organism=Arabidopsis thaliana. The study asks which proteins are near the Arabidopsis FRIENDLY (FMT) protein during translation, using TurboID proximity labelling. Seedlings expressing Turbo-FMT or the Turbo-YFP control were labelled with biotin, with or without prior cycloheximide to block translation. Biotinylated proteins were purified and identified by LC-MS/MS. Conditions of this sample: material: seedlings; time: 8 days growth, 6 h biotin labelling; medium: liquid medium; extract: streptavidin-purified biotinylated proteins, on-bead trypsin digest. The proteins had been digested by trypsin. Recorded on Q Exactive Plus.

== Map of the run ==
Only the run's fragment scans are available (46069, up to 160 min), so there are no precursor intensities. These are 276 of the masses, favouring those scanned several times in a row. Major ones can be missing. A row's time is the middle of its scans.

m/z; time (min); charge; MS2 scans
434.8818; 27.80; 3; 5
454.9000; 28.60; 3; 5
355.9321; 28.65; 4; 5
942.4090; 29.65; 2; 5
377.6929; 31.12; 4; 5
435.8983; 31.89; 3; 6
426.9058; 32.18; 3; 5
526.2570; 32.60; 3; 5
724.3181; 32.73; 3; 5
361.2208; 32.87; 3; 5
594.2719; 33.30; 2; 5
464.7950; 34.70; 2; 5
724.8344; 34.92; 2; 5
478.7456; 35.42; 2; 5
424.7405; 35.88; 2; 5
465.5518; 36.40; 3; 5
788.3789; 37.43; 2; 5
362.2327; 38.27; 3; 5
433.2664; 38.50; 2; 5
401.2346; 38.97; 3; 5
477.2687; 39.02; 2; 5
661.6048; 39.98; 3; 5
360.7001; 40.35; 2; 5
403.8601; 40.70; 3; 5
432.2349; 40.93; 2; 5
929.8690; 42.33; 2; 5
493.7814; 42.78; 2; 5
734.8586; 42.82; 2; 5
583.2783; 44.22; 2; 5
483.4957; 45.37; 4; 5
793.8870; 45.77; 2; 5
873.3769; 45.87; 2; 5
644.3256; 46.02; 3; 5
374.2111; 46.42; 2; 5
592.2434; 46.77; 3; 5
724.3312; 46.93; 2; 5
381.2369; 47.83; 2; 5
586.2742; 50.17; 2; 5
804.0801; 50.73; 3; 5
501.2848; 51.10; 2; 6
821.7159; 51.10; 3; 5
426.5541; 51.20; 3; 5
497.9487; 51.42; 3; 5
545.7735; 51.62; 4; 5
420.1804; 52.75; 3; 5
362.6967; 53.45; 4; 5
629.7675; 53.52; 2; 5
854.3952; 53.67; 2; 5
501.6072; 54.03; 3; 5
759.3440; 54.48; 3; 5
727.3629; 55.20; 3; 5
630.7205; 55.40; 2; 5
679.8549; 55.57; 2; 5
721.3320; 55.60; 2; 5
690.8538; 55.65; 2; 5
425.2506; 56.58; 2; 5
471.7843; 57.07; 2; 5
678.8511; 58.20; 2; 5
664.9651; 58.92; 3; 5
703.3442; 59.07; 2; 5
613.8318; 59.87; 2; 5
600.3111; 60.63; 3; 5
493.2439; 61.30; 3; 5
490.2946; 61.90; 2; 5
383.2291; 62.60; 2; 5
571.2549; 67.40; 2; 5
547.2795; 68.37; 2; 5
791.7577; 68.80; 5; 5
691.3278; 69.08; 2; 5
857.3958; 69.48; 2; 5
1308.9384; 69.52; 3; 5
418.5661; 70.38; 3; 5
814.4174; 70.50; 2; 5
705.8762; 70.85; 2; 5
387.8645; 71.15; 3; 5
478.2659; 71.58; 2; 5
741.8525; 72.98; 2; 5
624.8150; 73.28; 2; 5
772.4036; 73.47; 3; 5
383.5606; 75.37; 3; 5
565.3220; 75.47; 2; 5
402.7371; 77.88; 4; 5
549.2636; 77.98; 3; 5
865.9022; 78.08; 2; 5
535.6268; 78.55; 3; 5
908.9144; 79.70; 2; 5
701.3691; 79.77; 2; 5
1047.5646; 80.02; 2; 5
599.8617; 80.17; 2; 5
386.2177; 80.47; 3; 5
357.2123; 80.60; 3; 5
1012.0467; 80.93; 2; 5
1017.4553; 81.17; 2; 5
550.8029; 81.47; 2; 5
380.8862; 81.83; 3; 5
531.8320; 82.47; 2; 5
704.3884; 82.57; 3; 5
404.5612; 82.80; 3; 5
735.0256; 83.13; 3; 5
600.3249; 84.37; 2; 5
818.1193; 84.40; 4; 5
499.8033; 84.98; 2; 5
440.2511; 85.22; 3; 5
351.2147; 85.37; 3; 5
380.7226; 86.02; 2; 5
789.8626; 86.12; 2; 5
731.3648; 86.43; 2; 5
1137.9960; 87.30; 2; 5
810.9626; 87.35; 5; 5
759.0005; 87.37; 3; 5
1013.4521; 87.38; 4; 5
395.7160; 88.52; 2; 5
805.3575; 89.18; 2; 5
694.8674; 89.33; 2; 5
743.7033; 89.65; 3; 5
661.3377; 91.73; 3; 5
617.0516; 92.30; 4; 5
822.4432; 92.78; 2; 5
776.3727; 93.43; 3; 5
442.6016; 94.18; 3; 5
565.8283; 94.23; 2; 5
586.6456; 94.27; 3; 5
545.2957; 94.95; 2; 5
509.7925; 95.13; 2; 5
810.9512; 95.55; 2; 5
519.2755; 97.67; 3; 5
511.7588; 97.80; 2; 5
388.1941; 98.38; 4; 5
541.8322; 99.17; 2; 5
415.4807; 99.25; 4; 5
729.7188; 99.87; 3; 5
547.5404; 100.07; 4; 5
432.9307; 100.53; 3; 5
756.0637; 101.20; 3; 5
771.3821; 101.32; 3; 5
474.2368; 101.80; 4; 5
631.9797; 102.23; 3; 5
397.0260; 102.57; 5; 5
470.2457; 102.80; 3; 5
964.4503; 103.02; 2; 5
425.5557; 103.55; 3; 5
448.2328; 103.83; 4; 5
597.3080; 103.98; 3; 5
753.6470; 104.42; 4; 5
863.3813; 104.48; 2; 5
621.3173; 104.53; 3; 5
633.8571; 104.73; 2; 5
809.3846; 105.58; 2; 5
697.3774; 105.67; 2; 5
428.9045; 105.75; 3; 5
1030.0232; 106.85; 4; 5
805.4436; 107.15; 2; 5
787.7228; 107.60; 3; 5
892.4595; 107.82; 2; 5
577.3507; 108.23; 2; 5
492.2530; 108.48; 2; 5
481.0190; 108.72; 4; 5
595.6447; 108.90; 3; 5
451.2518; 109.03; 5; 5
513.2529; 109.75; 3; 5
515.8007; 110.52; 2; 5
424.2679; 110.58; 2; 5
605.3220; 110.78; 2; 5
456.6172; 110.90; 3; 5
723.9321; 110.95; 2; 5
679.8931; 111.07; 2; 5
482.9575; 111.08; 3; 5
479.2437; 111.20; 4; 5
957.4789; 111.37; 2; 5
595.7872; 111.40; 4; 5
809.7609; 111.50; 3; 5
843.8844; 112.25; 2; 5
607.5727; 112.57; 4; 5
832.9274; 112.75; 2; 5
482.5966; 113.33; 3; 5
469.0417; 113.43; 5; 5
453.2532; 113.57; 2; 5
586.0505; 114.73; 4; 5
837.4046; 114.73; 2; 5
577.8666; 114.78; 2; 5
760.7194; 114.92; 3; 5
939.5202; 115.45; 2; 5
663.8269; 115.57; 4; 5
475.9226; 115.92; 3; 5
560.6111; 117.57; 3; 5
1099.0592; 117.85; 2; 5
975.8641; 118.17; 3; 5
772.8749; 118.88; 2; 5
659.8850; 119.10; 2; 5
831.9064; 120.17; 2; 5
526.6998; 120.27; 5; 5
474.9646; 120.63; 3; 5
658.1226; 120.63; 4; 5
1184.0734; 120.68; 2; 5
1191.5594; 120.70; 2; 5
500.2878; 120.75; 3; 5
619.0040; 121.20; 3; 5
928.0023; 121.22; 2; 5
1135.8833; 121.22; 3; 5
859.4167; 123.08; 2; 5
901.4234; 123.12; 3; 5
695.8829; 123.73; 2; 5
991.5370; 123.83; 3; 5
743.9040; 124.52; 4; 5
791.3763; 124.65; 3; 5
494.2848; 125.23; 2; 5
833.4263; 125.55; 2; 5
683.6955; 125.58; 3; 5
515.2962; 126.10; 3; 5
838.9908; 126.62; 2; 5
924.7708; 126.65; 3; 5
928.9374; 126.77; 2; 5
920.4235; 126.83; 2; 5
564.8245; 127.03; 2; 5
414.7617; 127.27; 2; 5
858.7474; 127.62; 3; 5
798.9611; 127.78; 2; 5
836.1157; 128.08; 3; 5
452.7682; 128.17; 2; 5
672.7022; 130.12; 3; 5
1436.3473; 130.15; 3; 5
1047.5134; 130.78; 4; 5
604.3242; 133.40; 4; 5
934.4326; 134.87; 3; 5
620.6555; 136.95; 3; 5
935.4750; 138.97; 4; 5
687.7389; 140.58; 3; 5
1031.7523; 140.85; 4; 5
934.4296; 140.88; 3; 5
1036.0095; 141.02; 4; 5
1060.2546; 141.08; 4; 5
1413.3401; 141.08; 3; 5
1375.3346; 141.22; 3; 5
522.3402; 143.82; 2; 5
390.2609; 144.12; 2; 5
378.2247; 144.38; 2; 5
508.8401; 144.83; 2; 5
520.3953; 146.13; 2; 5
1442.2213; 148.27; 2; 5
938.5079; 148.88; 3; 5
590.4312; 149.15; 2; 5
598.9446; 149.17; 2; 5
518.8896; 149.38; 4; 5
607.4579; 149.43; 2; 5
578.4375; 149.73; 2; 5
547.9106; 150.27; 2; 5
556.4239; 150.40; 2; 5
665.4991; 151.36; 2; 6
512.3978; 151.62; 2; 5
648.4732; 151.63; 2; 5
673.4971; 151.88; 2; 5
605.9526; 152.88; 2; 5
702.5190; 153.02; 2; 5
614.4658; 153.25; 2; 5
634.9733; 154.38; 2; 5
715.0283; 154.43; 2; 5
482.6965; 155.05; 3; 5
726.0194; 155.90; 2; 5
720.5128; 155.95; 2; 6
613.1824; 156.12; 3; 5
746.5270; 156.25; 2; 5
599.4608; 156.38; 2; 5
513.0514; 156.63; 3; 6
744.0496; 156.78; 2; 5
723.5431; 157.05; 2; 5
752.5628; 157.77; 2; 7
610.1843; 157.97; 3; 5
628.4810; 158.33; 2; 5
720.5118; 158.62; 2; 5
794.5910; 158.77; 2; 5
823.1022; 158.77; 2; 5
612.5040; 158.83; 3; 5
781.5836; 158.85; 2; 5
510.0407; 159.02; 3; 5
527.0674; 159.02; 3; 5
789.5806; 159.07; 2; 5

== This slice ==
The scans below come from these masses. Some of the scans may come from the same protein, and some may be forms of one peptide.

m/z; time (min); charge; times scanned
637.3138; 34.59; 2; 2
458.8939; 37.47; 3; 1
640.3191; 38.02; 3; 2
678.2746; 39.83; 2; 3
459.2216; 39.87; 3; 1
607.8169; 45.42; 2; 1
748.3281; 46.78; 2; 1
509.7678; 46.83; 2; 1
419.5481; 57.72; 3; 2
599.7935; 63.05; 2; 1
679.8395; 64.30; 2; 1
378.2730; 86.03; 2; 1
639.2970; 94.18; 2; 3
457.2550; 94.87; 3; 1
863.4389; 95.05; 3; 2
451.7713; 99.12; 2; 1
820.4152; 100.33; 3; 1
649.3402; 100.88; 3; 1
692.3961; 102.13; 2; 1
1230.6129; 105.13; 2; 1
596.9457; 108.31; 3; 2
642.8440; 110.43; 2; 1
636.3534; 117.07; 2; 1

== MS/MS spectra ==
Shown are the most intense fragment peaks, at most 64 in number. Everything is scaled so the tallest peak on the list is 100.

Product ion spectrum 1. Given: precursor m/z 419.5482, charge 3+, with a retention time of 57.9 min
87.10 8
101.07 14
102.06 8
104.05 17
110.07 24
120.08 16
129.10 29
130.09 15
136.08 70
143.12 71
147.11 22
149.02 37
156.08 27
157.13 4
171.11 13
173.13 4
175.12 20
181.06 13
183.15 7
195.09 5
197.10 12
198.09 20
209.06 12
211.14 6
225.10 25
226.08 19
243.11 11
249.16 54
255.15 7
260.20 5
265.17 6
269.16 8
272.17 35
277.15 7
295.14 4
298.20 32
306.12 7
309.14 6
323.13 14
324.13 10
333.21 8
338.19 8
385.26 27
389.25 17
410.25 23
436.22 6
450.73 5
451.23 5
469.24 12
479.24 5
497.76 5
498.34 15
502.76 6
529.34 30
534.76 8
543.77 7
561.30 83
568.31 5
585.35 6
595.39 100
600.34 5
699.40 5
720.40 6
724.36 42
Best match: GLEGHVM[Oxidation]EQLK (confidence 99%)
Protein: Bet v I/Major latex protein domain-containing protein (At4g23680, A0A178V4S8) (or a close relative)
Fragment annotation:
* 101.07 = imm Q
* 102.06 = imm E
* 104.05 = imm M
* 110.07 = imm H
* 129.10 = y1-18
* 130.09 = y1-17
* 143.12 = a2
* 147.11 = y1
* 171.11 = b2
* 260.20 = y2
* 450.73 = y7^2+
* 451.23 = y7^2+ 13C
* 479.24 = y8^2+
* 534.76 = y9-18^2+
* 543.77 = y9^2+
* 600.34 = y5-64
* 699.40 = y6-64

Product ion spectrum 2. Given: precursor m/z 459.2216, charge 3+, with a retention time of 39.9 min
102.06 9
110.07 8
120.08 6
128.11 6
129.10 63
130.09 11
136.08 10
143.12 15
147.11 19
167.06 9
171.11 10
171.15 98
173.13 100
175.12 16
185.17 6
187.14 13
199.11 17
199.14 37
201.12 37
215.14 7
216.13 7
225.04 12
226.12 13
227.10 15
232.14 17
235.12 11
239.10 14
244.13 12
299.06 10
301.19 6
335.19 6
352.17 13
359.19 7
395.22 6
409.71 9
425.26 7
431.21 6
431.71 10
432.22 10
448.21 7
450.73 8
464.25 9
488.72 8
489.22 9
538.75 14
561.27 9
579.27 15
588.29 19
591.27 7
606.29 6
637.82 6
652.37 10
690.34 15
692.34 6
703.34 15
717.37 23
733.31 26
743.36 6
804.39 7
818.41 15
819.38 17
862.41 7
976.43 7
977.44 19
Best match: no peptide assigned

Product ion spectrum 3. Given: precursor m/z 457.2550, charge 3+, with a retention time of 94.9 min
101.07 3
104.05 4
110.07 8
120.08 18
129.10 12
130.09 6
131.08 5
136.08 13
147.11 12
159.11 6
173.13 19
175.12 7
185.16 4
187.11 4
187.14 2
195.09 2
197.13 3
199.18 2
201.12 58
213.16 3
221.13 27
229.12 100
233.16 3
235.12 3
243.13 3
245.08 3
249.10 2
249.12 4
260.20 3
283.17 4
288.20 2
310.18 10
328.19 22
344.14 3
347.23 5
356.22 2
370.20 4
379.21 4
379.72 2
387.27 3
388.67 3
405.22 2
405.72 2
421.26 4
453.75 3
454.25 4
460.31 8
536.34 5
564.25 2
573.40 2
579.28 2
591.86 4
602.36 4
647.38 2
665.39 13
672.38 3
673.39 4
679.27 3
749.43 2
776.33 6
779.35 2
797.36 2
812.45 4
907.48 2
Best match: LQHMADTLLSIK (confidence 90%)
Protein: Elongator complex protein 4 (ELP4, Q9C778)
Fragment annotation:
* 101.07 = imm Q
* 104.05 = imm M
* 110.07 = imm H
* 129.10 = y1-18
* 130.09 = y1-17
* 147.11 = y1
* 260.20 = y2
* 347.23 = y3
* 379.21 = b3
* 460.31 = y4
* 573.40 = y5
* 779.35 = b7-18
* 797.36 = b7

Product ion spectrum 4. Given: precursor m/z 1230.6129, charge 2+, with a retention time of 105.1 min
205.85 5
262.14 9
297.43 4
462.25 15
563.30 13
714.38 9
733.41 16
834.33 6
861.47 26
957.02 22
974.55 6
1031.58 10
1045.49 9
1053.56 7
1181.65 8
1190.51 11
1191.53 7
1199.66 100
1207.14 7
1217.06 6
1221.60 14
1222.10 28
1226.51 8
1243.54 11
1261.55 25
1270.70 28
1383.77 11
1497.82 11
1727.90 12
Best match: ESSEN[Deamidated]GKTENLAPAGLGAGLTSLDK (confidence 95%)
Protein: Clustered mitochondria protein (FMT, F4J5S1)
Fragment annotation:
* 262.14 = y2
* 462.25 = y4
* 563.30 = y5
* 733.41 = y7
* 834.33 = b8
* 861.47 = y9
* 957.02 = y20^2+
* 974.55 = y10
* 1031.58 = y11
* 1181.65 = y13-18
* 1190.51 = b11
* 1199.66 = y13
* 1221.60 = parent-18^2+
* 1222.10 = parent-17^2+
* 1243.54 = b12-18
* 1261.55 = b12
* 1270.70 = y14
* 1383.77 = y15
* 1497.82 = y16
* 1727.90 = y18

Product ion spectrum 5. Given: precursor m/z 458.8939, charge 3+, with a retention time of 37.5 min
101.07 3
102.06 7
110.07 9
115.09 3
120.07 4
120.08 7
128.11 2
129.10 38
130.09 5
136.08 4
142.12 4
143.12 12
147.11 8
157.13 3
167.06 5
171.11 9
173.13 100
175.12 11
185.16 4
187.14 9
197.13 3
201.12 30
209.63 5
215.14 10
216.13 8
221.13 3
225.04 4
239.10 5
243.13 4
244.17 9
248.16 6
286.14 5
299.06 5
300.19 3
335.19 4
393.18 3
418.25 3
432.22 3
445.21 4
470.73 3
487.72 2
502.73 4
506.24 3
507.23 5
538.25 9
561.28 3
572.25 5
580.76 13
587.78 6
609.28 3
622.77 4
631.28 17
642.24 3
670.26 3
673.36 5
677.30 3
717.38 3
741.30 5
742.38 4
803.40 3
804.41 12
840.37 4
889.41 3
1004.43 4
Best match: SLVADM[Oxidation]GNHVSKT (confidence 99%)
Protein: Bet v I/Major latex protein domain-containing protein (At4g23680, A0A178V4S8)
Fragment annotation:
* 102.06 = y1-18
* 110.07 = imm H
* 120.07 = y1
* 143.12 = int VA-28
* 171.11 = int VA
* 173.13 = a2
* 201.12 = b2
* 216.13 = int SK
* 248.16 = y2
* 286.14 = int VAD
* 300.19 = b3
* 335.19 = y3
* 445.21 = y8^2+
* 470.73 = y9-64^2+
* 502.73 = y9^2+
* 506.24 = y10-64^2+
* 538.25 = y10^2+
* 587.78 = y11^2+
* 742.38 = y7
* 889.41 = y8
* 1004.43 = y9

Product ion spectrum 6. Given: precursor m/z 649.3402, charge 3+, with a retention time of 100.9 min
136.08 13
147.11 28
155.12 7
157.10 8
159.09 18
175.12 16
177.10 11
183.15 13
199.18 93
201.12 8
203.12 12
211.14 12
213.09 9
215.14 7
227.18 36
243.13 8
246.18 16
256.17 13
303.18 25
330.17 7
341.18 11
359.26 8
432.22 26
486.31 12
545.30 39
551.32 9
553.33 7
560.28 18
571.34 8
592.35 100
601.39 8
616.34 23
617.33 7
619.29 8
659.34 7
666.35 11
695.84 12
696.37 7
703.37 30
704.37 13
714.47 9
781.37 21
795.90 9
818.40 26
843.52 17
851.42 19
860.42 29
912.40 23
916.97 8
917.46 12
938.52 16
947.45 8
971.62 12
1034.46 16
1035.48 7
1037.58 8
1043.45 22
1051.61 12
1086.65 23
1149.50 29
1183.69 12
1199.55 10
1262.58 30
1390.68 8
Best match: LLESLKLDSEDSALEQR (confidence 99%)
Protein: Protein NCA1 (NCA1, Q9M2V1)
Fragment annotation:
* 175.12 = y1
* 199.18 = a2
* 201.12 = int SL
* 215.14 = int LE-28
* 227.18 = b2
* 243.13 = int LE
* 303.18 = y2
* 330.17 = int LES
* 432.22 = y3
* 545.30 = y4
* 616.34 = y5
* 695.84 = y12^2+
* 703.37 = y6
* 795.90 = y14^2+
* 818.40 = y7
* 851.42 = y15-18^2+
* 860.42 = y15^2+
* 916.97 = y16^2+
* 917.46 = y16^2+ 13C
* 947.45 = y8
* 1034.46 = y9
* 1149.50 = y10
* 1262.58 = y11
* 1390.68 = y12
Another precursor seems to contribute: IPDKEILEIVK, charge 2, m/z 648.89; its peaks: y1 147.11, b2 211.14, y2 246.18, y3 359.26, y5 601.39, y6 714.47, y7 843.52, b8 938.52, y10 1183.69

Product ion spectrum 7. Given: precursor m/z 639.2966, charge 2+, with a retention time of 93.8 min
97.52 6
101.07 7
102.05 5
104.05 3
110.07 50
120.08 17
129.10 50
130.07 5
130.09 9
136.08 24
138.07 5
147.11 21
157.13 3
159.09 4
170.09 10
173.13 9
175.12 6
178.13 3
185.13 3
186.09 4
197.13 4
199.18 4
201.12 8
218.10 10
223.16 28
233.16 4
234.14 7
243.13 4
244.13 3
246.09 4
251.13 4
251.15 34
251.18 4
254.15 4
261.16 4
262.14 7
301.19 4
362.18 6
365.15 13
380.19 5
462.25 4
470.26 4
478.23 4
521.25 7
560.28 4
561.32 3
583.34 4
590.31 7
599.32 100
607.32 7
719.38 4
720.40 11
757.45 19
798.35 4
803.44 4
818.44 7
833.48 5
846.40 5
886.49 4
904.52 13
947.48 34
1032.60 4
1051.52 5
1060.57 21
Best match: unidentified

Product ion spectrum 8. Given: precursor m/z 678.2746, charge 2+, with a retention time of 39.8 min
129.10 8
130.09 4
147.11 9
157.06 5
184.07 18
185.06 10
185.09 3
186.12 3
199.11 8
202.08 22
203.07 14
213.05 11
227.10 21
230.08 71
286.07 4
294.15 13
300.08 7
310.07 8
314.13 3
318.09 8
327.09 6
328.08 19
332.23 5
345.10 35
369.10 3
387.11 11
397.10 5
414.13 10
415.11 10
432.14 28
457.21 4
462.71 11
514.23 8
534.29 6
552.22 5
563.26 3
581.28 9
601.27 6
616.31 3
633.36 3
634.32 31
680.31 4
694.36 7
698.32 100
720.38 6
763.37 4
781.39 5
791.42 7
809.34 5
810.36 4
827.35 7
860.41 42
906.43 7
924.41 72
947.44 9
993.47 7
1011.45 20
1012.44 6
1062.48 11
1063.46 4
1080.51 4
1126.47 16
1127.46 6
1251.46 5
Best match: NDDSPEPSGYM[Oxidation]K (confidence 99%)
Protein: Bet v I/Major latex protein domain-containing protein (At4g23680, A0A178V4S8)
Fragment annotation:
* 129.10 = y1-18
* 130.09 = y1-17
* 147.11 = y1
* 185.06 = int DS-18
* 185.09 = int SP
* 199.11 = int PE-28
* 202.08 = a2
* 203.07 = int DS
* 213.05 = b2-17
* 227.10 = int PE
* 230.08 = b2
* 294.15 = y2
* 300.08 = int DDS-18
* 314.13 = int SPE
* 318.09 = int DDS
* 327.09 = b3-18
* 328.08 = b3-17
* 345.10 = b3
* 414.13 = b4-18
* 415.11 = b4-17
* 432.14 = b4
* 457.21 = y3
* 462.71 = y8^2+
* 514.23 = y4
* 552.22 = int PSGYM[Oxidation]
* 601.27 = y5
* 634.32 = y6-64
* 680.31 = y6-18
* 698.32 = y6
* 809.34 = y7-18
* 827.35 = y7
* 860.41 = y8-64
* 924.41 = y8
* 947.44 = y9-64
* 1011.45 = y9
* 1126.47 = y10

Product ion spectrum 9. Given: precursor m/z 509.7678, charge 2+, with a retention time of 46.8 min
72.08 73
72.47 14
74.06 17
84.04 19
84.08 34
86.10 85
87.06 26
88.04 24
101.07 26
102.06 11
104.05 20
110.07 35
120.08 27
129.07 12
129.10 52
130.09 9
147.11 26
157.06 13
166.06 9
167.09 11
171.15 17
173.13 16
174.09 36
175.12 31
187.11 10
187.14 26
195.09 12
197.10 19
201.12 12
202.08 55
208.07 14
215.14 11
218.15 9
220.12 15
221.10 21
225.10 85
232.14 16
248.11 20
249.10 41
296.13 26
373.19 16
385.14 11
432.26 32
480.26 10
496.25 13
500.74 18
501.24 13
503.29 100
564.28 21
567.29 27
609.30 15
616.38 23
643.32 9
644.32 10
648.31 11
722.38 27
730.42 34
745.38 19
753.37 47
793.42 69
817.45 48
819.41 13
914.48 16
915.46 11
Best match: NSSNIASIGR (confidence 99%)
Protein: Elongator complex protein 4 (ELP4, Q9C778)
Fragment annotation:
* 86.10 = imm L/I
* 87.06 = a1
* 174.09 = a2
* 175.12 = y1
* 202.08 = b2
* 232.14 = y2
* 385.14 = b4-18
* 432.26 = y4
* 503.29 = y5
* 616.38 = y6
* 730.42 = y7
* 817.45 = y8

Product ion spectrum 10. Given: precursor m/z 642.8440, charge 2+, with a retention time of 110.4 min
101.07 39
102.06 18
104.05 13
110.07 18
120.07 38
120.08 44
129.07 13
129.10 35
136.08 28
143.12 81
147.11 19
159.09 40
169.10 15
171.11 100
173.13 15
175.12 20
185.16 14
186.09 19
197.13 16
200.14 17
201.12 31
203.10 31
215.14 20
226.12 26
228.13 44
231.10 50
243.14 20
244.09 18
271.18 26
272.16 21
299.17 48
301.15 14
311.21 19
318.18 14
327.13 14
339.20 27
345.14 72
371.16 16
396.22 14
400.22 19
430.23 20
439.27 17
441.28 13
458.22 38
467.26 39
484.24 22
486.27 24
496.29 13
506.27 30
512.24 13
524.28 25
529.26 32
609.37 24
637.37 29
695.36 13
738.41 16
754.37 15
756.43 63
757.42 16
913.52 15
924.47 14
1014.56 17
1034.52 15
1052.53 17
Best match: TENLAPAGLGAGLT (confidence 99%)
Protein: Clustered mitochondria protein (FMT, F4J5S1)
Fragment annotation:
* 102.06 = y1-18
* 120.07 = y1
* 186.09 = int GAG
* 203.10 = a2
* 215.14 = y2-18
* 226.12 = int PAG
* 228.13 = int GLG
* 231.10 = b2
* 272.16 = y3-18
* 299.17 = int NLA
* 327.13 = b3-18
* 339.20 = int PAGL
* 345.14 = b3
* 396.22 = int NLAP
* 400.22 = y5-18
* 430.23 = a4
* 458.22 = b4
* 467.26 = int PAGLGA
* 512.24 = b5-17
* 529.26 = b5
* 738.41 = y9-18
* 754.37 = b8
* 756.43 = y9
* 924.47 = b10
* 1034.52 = b12-18
* 1052.53 = b12

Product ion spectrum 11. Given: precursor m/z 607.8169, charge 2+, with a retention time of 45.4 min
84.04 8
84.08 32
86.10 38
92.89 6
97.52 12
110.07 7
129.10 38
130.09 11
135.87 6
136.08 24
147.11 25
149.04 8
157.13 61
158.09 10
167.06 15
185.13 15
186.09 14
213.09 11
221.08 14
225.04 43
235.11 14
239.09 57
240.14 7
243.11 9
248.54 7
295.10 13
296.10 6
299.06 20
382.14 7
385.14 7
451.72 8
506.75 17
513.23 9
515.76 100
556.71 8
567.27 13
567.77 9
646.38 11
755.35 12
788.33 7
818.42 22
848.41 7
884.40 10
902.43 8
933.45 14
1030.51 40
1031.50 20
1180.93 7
Best match: AIPDGDKELEK (confidence 99%)
Protein: Elongator complex protein 4 (ELP4, Q9C778)
Fragment annotation:
* 84.04 = imm E-18
* 84.08 = imm K-17
* 86.10 = imm L/I
* 129.10 = y1-18
* 130.09 = y1-17
* 147.11 = y1
* 157.13 = a2
* 185.13 = b2
* 213.09 = int PD
* 385.14 = int PDGD
* 506.75 = y9-18^2+
* 513.23 = int PDGDK
* 515.76 = y9^2+
* 646.38 = y5
* 818.42 = y7
* 933.45 = y8
* 1030.51 = y9

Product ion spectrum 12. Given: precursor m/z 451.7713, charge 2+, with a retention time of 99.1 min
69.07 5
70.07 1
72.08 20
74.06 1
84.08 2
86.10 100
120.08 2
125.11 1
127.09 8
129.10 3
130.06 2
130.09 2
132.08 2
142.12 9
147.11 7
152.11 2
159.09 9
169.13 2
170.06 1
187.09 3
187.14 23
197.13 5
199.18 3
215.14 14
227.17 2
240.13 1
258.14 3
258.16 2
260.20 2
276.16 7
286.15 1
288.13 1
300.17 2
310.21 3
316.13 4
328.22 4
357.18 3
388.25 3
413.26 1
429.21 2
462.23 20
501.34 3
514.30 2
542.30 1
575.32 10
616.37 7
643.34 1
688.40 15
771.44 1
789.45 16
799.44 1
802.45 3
Best match: ITLIWEK (confidence 99%)
Protein: Bet v I/Major latex protein domain-containing protein (At4g23680, A0A178V4S8)
Fragment annotation:
* 74.06 = imm T
* 84.08 = imm K-17
* 86.10 = imm L/I
* 129.10 = y1-18
* 130.09 = y1-17
* 147.11 = y1
* 159.09 = imm W
* 187.14 = a2
* 197.13 = b2-18
* 199.18 = int LI-28
* 215.14 = b2
* 227.17 = int LI
* 258.14 = y2-18
* 276.16 = y2
* 288.13 = int WE-28
* 300.17 = int IW
* 310.21 = b3-18
* 316.13 = int WE
* 328.22 = b3
* 413.26 = int LIW
* 429.21 = int IWE
* 462.23 = y3
* 514.30 = int TLIW
* 542.30 = int LIWE
* 575.32 = y4
* 688.40 = y5
* 771.44 = y6-18
* 789.45 = y6

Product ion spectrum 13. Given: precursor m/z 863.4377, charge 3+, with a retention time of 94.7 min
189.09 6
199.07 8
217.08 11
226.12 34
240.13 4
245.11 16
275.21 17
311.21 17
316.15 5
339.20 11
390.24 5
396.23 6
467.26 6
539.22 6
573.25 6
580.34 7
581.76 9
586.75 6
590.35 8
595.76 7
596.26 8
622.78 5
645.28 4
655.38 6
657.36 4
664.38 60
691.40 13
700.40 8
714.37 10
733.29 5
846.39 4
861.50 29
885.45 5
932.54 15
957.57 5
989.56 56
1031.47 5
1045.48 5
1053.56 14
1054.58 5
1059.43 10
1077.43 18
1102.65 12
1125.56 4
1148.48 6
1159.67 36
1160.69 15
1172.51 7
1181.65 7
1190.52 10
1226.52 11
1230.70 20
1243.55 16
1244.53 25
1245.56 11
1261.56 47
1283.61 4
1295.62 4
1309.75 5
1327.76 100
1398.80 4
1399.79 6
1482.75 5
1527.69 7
Compared with scan 4, this peptide measures about 128.08 Da heavier. Recurring here: scan 4's b11 and b12. Shifted by that mass: scan 4's y5 to 691.40 (y6 here), y7 to 861.50 (y8 here), y9 to 989.56 (y10 here), y10 to 1102.65 (y11 here), y11 to 1159.67 (y12 here).
Best match: ESSEN[Deamidated]GKTENLAPAGLGAGLTSLDKK (confidence 85%); alternatively ESSENGKTEN[Deamidated]LAPAGLGAGLTSLDKK (confidence 10%)
These differ only in where the modification sits.
Protein: Clustered mitochondria protein (FMT, F4J5S1)
Fragment annotation for the first candidate:
* 189.09 = a2
* 199.07 = b2-18
* 217.08 = b2
* 226.12 = int PAG
* 240.13 = int APA
* 275.21 = y2
* 316.15 = int SLD
* 339.20 = int PAGL
* 390.24 = y3
* 396.23 = int NLAP
* 467.26 = int PAGLGA
* 539.22 = b10^2+
* 580.34 = y12^2+
* 586.75 = b11-18^2+
* 590.35 = y5
* 595.76 = b11^2+
* 622.78 = b12-17^2+
* 655.38 = y14-18^2+
* 664.38 = y14^2+
* 691.40 = y6
* 733.29 = b7
* 861.50 = y8
* 932.54 = y9
* 989.56 = y10
* 1059.43 = b10-18
* 1077.43 = b10
* 1102.65 = y11
* 1159.67 = y12
* 1172.51 = b11-18
* 1190.52 = b11
* 1230.70 = y13
* 1243.55 = b12-18
* 1244.53 = b12-17
* 1261.56 = b12
* 1309.75 = y14-18
* 1327.76 = y14
* 1398.80 = y15
* 1399.79 = y15 13C

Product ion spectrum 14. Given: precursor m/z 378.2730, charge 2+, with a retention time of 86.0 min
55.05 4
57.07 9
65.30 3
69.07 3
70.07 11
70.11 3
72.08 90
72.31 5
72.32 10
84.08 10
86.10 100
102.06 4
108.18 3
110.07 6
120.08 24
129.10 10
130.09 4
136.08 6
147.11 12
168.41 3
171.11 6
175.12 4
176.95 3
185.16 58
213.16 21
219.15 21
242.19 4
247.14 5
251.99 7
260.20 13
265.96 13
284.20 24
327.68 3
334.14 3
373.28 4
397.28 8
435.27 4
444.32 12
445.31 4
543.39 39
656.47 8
Best match: VLVALLK (confidence 45%); alternatively VIVALIK (confidence 45%)
Mass alone cannot separate the I and L versions.
Protein: Uncharacterized protein (AN1_LOCUS23470, A0A654G4J0)
Fragment annotation for the first candidate:
* 72.08 = imm V
* 84.08 = imm K-17
* 86.10 = imm L/I
* 129.10 = y1-18
* 130.09 = y1-17
* 147.11 = y1
* 171.11 = int VA
* 185.16 = a2
* 213.16 = b2
* 242.19 = y2-18
* 260.20 = y2
* 284.20 = int LVA
* 373.28 = y3
* 397.28 = int LVAL
* 444.32 = y4
* 543.39 = y5
* 656.47 = y6

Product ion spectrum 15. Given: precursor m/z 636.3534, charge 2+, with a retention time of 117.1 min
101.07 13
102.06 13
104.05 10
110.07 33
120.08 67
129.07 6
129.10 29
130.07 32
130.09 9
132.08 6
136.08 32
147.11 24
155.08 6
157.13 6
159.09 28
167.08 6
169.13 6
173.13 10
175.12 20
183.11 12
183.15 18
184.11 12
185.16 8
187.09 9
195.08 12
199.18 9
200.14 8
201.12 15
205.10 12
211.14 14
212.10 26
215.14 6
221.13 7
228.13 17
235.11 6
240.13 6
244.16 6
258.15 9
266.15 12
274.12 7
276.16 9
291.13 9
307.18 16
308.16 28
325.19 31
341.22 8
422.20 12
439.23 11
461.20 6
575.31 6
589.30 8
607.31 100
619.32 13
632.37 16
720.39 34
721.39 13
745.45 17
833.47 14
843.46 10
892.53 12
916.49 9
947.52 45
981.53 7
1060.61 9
Best match: NPLNILPSFEK (confidence 99%)
Protein: Uncharacterized protein (AN1_LOCUS23470, A0A654G4J0) (or a close relative)
Fragment annotation:
* 102.06 = imm E
* 120.08 = imm F
* 129.10 = y1-18
* 130.09 = y1-17
* 147.11 = y1
* 183.15 = int PL-28
* 184.11 = a2
* 195.08 = b2-17
* 200.14 = int LN-28
* 211.14 = int PL
* 212.10 = b2
* 228.13 = int LN
* 235.11 = int SF
* 258.15 = y2-18
* 276.16 = y2
* 307.18 = b3-18
* 308.16 = b3-17
* 325.19 = b3
* 341.22 = int LNI
* 422.20 = b4-17
* 439.23 = b4
* 461.20 = int PSFE
* 589.30 = y5-18
* 607.31 = y5
* 720.39 = y6
* 833.47 = y7
* 947.52 = y8
* 1060.61 = y9

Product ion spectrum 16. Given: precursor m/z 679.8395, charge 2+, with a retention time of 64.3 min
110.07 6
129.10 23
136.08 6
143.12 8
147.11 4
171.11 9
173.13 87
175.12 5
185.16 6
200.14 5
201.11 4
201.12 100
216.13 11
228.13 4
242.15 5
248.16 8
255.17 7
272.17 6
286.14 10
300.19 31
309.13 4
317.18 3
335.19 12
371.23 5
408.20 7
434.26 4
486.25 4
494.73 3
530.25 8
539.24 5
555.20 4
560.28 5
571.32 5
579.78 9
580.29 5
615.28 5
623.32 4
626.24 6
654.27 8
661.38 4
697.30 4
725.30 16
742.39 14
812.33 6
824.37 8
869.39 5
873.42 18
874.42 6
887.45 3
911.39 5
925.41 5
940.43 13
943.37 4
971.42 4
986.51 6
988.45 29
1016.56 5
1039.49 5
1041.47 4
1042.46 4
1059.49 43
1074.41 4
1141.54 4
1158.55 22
Against scan 5, this peptide measures about 16.00 Da lighter. Recurring here: scan 5's b2, b3, y2, y3 and y7. Shifted by that mass, divided by the ion's charge: scan 5's y8 to 873.42, y9 to 988.45, y9^2+ to 494.73, y10^2+ to 530.25, y11^2+ to 579.78.
Best match: SLVADMGNHVSKT (confidence 99%)
Protein: Bet v I/Major latex protein domain-containing protein (At4g23680, A0A178V4S8)
Fragment annotation:
* 110.07 = imm H
* 143.12 = int VA-28
* 171.11 = int VA
* 173.13 = a2
* 201.12 = b2
* 216.13 = int SK
* 248.16 = y2
* 286.14 = int VAD
* 300.19 = b3
* 309.13 = int GNH
* 317.18 = y3-18
* 335.19 = y3
* 371.23 = b4
* 408.20 = int GNHV
* 434.26 = y4
* 486.25 = b5
* 494.73 = y9^2+
* 530.25 = y10^2+
* 571.32 = y5
* 579.78 = y11^2+
* 742.39 = y7
* 873.42 = y8
* 925.41 = b9
* 971.42 = y9-17
* 988.45 = y9
* 1041.47 = y10-18
* 1042.46 = y10-17
* 1059.49 = y10
* 1141.54 = y11-17
* 1158.55 = y11

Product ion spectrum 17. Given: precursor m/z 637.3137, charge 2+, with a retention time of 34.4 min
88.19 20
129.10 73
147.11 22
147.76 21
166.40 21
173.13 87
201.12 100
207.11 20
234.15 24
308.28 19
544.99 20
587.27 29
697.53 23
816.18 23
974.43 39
Compared with scan 5, the neutral mass is about 101.05 Da lighter. The peaks in common include scan 5's b2. Moved by the same mass: that scan's y2 to 147.11 (y1 here), y3 to 234.15 (y2 here).
Best match: SLVADM[Oxidation]GNHVSK (confidence 90%)
Protein: Bet v I/Major latex protein domain-containing protein (At4g23680, A0A178V4S8)
Fragment annotation:
* 129.10 = y1-18
* 147.11 = y1
* 173.13 = a2
* 201.12 = b2
* 234.15 = y2
* 974.43 = y9

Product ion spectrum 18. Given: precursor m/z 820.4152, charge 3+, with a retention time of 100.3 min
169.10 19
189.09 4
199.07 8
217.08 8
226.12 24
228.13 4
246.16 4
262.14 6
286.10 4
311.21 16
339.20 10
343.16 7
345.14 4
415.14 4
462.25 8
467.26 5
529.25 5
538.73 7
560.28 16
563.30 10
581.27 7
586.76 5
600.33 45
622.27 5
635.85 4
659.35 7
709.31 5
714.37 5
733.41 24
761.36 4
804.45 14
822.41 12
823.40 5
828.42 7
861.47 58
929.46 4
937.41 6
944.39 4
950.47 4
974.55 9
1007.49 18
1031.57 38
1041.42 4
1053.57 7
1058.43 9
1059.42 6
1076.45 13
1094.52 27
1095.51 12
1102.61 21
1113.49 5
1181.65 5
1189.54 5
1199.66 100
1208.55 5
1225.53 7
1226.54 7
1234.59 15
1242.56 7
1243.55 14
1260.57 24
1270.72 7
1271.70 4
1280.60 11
Compared with scan 4, this peptide measures about 0.99 Da lighter. Shared peaks include that scan's y2, y4, y5, y7, y9, y10, y11 and y13. Moved by the same mass: that scan's b11 to 1189.54, b12 to 1260.57.
Best match: ESSENGKTENLAPAGLGAGLTSLDK (confidence 99%)
Protein: Clustered mitochondria protein (FMT, F4J5S1)
Fragment annotation:
* 169.10 = int AP
* 189.09 = a2
* 199.07 = b2-18
* 217.08 = b2
* 226.12 = int PAG
* 228.13 = int NL
* 262.14 = y2
* 286.10 = b3-18
* 339.20 = int PAGL
* 345.14 = int TEN
* 415.14 = b4-18
* 462.25 = y4
* 467.26 = int PAGLGA
* 538.73 = b10^2+
* 563.30 = y5
* 586.76 = b11-17^2+
* 600.33 = y13^2+
* 622.27 = b12-17^2+
* 635.85 = y14^2+
* 733.41 = y7
* 804.45 = y8
* 861.47 = y9
* 944.39 = b9-18
* 974.55 = y10
* 1031.57 = y11
* 1058.43 = b10-18
* 1059.42 = b10-17
* 1076.45 = b10
* 1102.61 = y12
* 1181.65 = y13-18
* 1189.54 = b11
* 1199.66 = y13
* 1242.56 = b12-18
* 1243.55 = b12-17
* 1260.57 = b12

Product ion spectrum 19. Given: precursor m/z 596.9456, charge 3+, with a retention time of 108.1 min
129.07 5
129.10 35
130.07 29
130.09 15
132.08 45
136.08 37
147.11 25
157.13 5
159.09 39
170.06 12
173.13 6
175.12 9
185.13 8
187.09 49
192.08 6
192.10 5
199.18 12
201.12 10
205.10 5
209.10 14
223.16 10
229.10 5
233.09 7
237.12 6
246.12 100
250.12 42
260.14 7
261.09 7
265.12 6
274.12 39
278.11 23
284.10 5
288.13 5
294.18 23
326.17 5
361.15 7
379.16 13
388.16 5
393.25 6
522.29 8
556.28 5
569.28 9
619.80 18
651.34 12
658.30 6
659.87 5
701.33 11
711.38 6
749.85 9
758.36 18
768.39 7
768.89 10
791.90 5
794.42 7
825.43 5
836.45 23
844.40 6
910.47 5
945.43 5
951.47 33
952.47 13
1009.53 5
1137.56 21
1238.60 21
Best match: SWNYTWDGKEEVFK (confidence 99%)
Protein: Bet v I/Major latex protein domain-containing protein (At4g23680, A0A178V4S8)
Fragment annotation:
* 129.10 = y1-18
* 130.09 = y1-17
* 136.08 = imm Y
* 147.11 = y1
* 159.09 = imm W
* 237.12 = int YT-28
* 246.12 = a2
* 250.12 = int NY-28
* 260.14 = int TW-28
* 265.12 = int YT
* 274.12 = b2
* 278.11 = int NY
* 288.13 = int TW
* 294.18 = y2
* 326.17 = y5^2+
* 361.15 = int NYT-18
* 379.16 = int NYT
* 388.16 = b3
* 393.25 = y3
* 522.29 = y4
* 569.28 = y9^2+
* 619.80 = y10^2+
* 651.34 = y5
* 701.33 = y11^2+
* 749.85 = y12-17^2+
* 758.36 = y12^2+
* 836.45 = y7
* 951.47 = y8
* 1137.56 = y9
* 1238.60 = y10

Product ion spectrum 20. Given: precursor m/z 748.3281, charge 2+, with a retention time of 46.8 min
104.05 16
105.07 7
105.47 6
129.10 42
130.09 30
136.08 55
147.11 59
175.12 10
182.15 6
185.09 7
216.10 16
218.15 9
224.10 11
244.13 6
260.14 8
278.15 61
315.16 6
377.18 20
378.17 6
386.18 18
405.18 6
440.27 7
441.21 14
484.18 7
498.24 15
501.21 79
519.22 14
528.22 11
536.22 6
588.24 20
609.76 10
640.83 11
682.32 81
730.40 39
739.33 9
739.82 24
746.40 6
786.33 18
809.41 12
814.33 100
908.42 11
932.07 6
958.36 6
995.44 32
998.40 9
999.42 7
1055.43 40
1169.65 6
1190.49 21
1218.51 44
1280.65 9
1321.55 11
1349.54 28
Best match: RNDDSPEPSGYMK (confidence 99%)
Protein: Bet v I/Major latex protein domain-containing protein (At4g23680, A0A178V4S8)
Fragment annotation:
* 104.05 = imm M
* 129.10 = y1-18
* 130.09 = y1-17
* 136.08 = imm Y
* 147.11 = y1
* 185.09 = int SP
* 260.14 = y2-18
* 278.15 = y2
* 386.18 = b3
* 405.18 = int PSGY
* 441.21 = y3
* 484.18 = b4-17
* 498.24 = y4
* 501.21 = b4
* 519.22 = b10-18^2+
* 528.22 = b10^2+
* 536.22 = int PSGYM
* 588.24 = b5
* 609.76 = b11^2+
* 682.32 = y6
* 739.33 = parent-18^2+
* 739.82 = parent-17^2+
* 814.33 = b7
* 908.42 = y8
* 995.44 = y9
* 1055.43 = b10
* 1218.51 = b11
* 1321.55 = y12-18
* 1349.54 = b12

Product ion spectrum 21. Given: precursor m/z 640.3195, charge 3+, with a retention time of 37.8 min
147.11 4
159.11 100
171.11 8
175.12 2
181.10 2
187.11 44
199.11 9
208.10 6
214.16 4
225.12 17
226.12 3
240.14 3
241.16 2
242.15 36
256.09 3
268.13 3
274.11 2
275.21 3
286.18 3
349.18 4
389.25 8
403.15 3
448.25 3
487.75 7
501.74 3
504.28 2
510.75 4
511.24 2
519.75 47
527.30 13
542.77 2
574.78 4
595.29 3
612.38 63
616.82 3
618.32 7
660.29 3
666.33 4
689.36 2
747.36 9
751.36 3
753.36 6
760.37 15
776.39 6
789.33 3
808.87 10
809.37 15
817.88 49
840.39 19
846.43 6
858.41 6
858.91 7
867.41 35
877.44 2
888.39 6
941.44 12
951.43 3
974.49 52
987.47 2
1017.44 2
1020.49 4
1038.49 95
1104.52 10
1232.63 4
Best match: SVVNGTEKEEVENDNKK (confidence 99%)
Protein: Protein NCA1 (NCA1, Q9M2V1)
Fragment annotation:
* 147.11 = y1
* 159.11 = a2
* 187.11 = b2
* 275.21 = y2
* 286.18 = b3
* 389.25 = y3
* 504.28 = y4
* 616.82 = y10^2+
* 618.32 = y5
* 747.36 = y6
* 751.36 = y13-18^2+
* 760.37 = y13^2+
* 808.87 = y14-17^2+
* 809.37 = y14-17^2+ 13C
* 846.43 = y7
* 858.41 = y15-17^2+
* 858.91 = y15-17^2+ 13C
* 1104.52 = y9
* 1232.63 = y10

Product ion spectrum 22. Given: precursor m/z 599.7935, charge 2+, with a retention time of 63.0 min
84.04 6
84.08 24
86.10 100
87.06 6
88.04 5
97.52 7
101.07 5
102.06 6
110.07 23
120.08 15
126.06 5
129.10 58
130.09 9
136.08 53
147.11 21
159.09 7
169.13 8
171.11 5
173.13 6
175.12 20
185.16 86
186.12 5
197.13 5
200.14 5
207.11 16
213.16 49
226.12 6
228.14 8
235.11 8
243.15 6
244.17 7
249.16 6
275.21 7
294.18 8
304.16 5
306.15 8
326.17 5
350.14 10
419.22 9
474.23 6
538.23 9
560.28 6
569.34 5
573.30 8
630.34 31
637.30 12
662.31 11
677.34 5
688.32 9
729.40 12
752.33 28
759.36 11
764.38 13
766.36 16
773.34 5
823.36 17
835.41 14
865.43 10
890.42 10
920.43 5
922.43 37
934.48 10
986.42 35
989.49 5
Best match: VIYADVSM[Oxidation]ER (confidence 99%)
Protein: Protein NCA1 (NCA1, Q9M2V1)
Fragment annotation:
* 84.04 = imm E-18
* 86.10 = imm L/I
* 88.04 = imm D
* 102.06 = imm E
* 136.08 = imm Y
* 175.12 = y1
* 185.16 = a2
* 207.11 = int YA-28
* 213.16 = b2
* 235.11 = int YA
* 304.16 = y2
* 350.14 = int YAD
* 474.23 = y4-64
* 538.23 = y4
* 573.30 = y5-64
* 637.30 = y5
* 688.32 = y6-64
* 752.33 = y6
* 759.36 = y7-64
* 823.36 = y7
* 922.43 = y8-64
* 986.42 = y8

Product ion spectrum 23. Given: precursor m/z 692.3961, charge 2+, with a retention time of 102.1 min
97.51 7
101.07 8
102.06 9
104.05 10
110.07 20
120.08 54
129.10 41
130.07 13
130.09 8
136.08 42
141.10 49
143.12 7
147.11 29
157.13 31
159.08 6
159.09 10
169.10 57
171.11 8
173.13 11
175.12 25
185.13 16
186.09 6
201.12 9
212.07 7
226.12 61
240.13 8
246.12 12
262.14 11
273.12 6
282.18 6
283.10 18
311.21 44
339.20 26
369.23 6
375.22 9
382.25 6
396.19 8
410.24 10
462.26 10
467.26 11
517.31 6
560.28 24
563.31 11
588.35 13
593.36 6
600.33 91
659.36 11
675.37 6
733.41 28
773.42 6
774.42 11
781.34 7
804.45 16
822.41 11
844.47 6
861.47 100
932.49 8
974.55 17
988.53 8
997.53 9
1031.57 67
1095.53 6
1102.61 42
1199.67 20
Relative to scan 18, this peptide measures about 1075.45 Da lighter. Shared peaks include that scan's y7, y8, y9, y10, y11, y12, y13 and y13^2+. Moved by the same mass: that scan's b12 to 185.13 (b2 here).
Best match: LAPAGLGAGLTSLDK (confidence 99%)
Protein: Clustered mitochondria protein (FMT, F4J5S1)
Fragment annotation:
* 129.10 = y1-18
* 130.09 = y1-17
* 141.10 = int AP-28
* 143.12 = int GL-28
* 147.11 = y1
* 157.13 = a2
* 169.10 = int AP
* 171.11 = int GL
* 173.13 = int SL-28
* 185.13 = b2
* 186.09 = int GAG
* 201.12 = int SL
* 226.12 = int PAG
* 240.13 = int APA
* 262.14 = y2
* 282.18 = b3
* 339.20 = int PAGL
* 375.22 = y3
* 382.25 = a5
* 410.24 = b5
* 462.26 = y4
* 467.26 = int PAGLGA
* 563.31 = y5
* 600.33 = y13^2+
* 659.36 = y6-17
* 733.41 = y7
* 804.45 = y8
* 861.47 = y9
* 974.55 = y10
* 1031.57 = y11
* 1102.61 = y12
* 1199.67 = y13

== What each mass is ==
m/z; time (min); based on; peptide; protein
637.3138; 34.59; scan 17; SLVADM[Oxidation]GNHVSK; Bet v I/Major latex protein domain-containing protein (A0A178V4S8)
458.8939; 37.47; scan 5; SLVADM[Oxidation]GNHVSKT; Bet v I/Major latex protein domain-containing protein (A0A178V4S8)
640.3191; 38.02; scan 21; SVVNGTEKEEVENDNKK; NCA1
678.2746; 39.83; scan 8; NDDSPEPSGYM[Oxidation]K; Bet v I/Major latex protein domain-containing protein (A0A178V4S8)
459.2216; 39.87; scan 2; no label; -
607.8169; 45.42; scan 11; AIPDGDKELEK; ELP4
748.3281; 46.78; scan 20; RNDDSPEPSGYMK; Bet v I/Major latex protein domain-containing protein (A0A178V4S8)
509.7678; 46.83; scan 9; NSSNIASIGR; ELP4
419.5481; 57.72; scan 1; GLEGHVM[Oxidation]EQLK; Bet v I/Major latex protein domain-containing protein (A0A178V4S8) (or a close relative)
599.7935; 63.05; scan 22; VIYADVSM[Oxidation]ER; NCA1
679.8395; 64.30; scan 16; SLVADMGNHVSKT; Bet v I/Major latex protein domain-containing protein (A0A178V4S8)
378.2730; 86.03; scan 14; VLVALLK (I or L uncertain); Uncharacterized protein (A0A654G4J0)
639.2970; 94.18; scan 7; no label; -
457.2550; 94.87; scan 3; LQHMADTLLSIK; ELP4
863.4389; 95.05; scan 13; ESSEN[Deamidated]GKTENLAPAGLGAGLTSLDKK (site uncertain); FMT
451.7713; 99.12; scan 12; ITLIWEK; Bet v I/Major latex protein domain-containing protein (A0A178V4S8)
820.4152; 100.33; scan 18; ESSENGKTENLAPAGLGAGLTSLDK; FMT
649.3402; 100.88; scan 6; LLESLKLDSEDSALEQR; NCA1
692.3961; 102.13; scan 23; LAPAGLGAGLTSLDK; FMT
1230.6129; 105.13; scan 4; ESSEN[Deamidated]GKTENLAPAGLGAGLTSLDK; FMT
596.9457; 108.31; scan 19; SWNYTWDGKEEVFK; Bet v I/Major latex protein domain-containing protein (A0A178V4S8)
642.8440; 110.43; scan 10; TENLAPAGLGAGLT; FMT
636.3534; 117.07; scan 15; NPLNILPSFEK; Uncharacterized protein (A0A654G4J0) (or a close relative)

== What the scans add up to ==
- Scans 1, 5, 8, 12, 16, 17, 19 and 20: 7 peptides of Bet v I/Major latex protein domain-containing protein (At4g23680, A0A178V4S8). These scans cover residues 57-70, 86-96, 116-135 and 139-151 of its 151 residues. 1 of the peptides could also come from a close relative.
- Scans 3, 9 and 11: 3 peptides of Elongator complex protein 4 (ELP4, Q9C778). These scans cover residues 193-202 and 257-279 of its 355 residues.
- Scans 4, 10, 13, 18 and 23: 4 peptides of Clustered mitochondria protein (FMT, F4J5S1). These scans cover residues 1376-1401 of its 1407 residues.
- Scans 6, 21 and 22: 3 peptides of Protein NCA1 (NCA1, Q9M2V1). These scans cover residues 172-198 and 369-385 of its 405 residues.
- Scans 14 and 15: 2 peptides of Uncharacterized protein (AN1_LOCUS23470, A0A654G4J0). These scans cover residues 277-283 and 483-493 of its 936 residues. 1 of the peptides could also come from a close relative.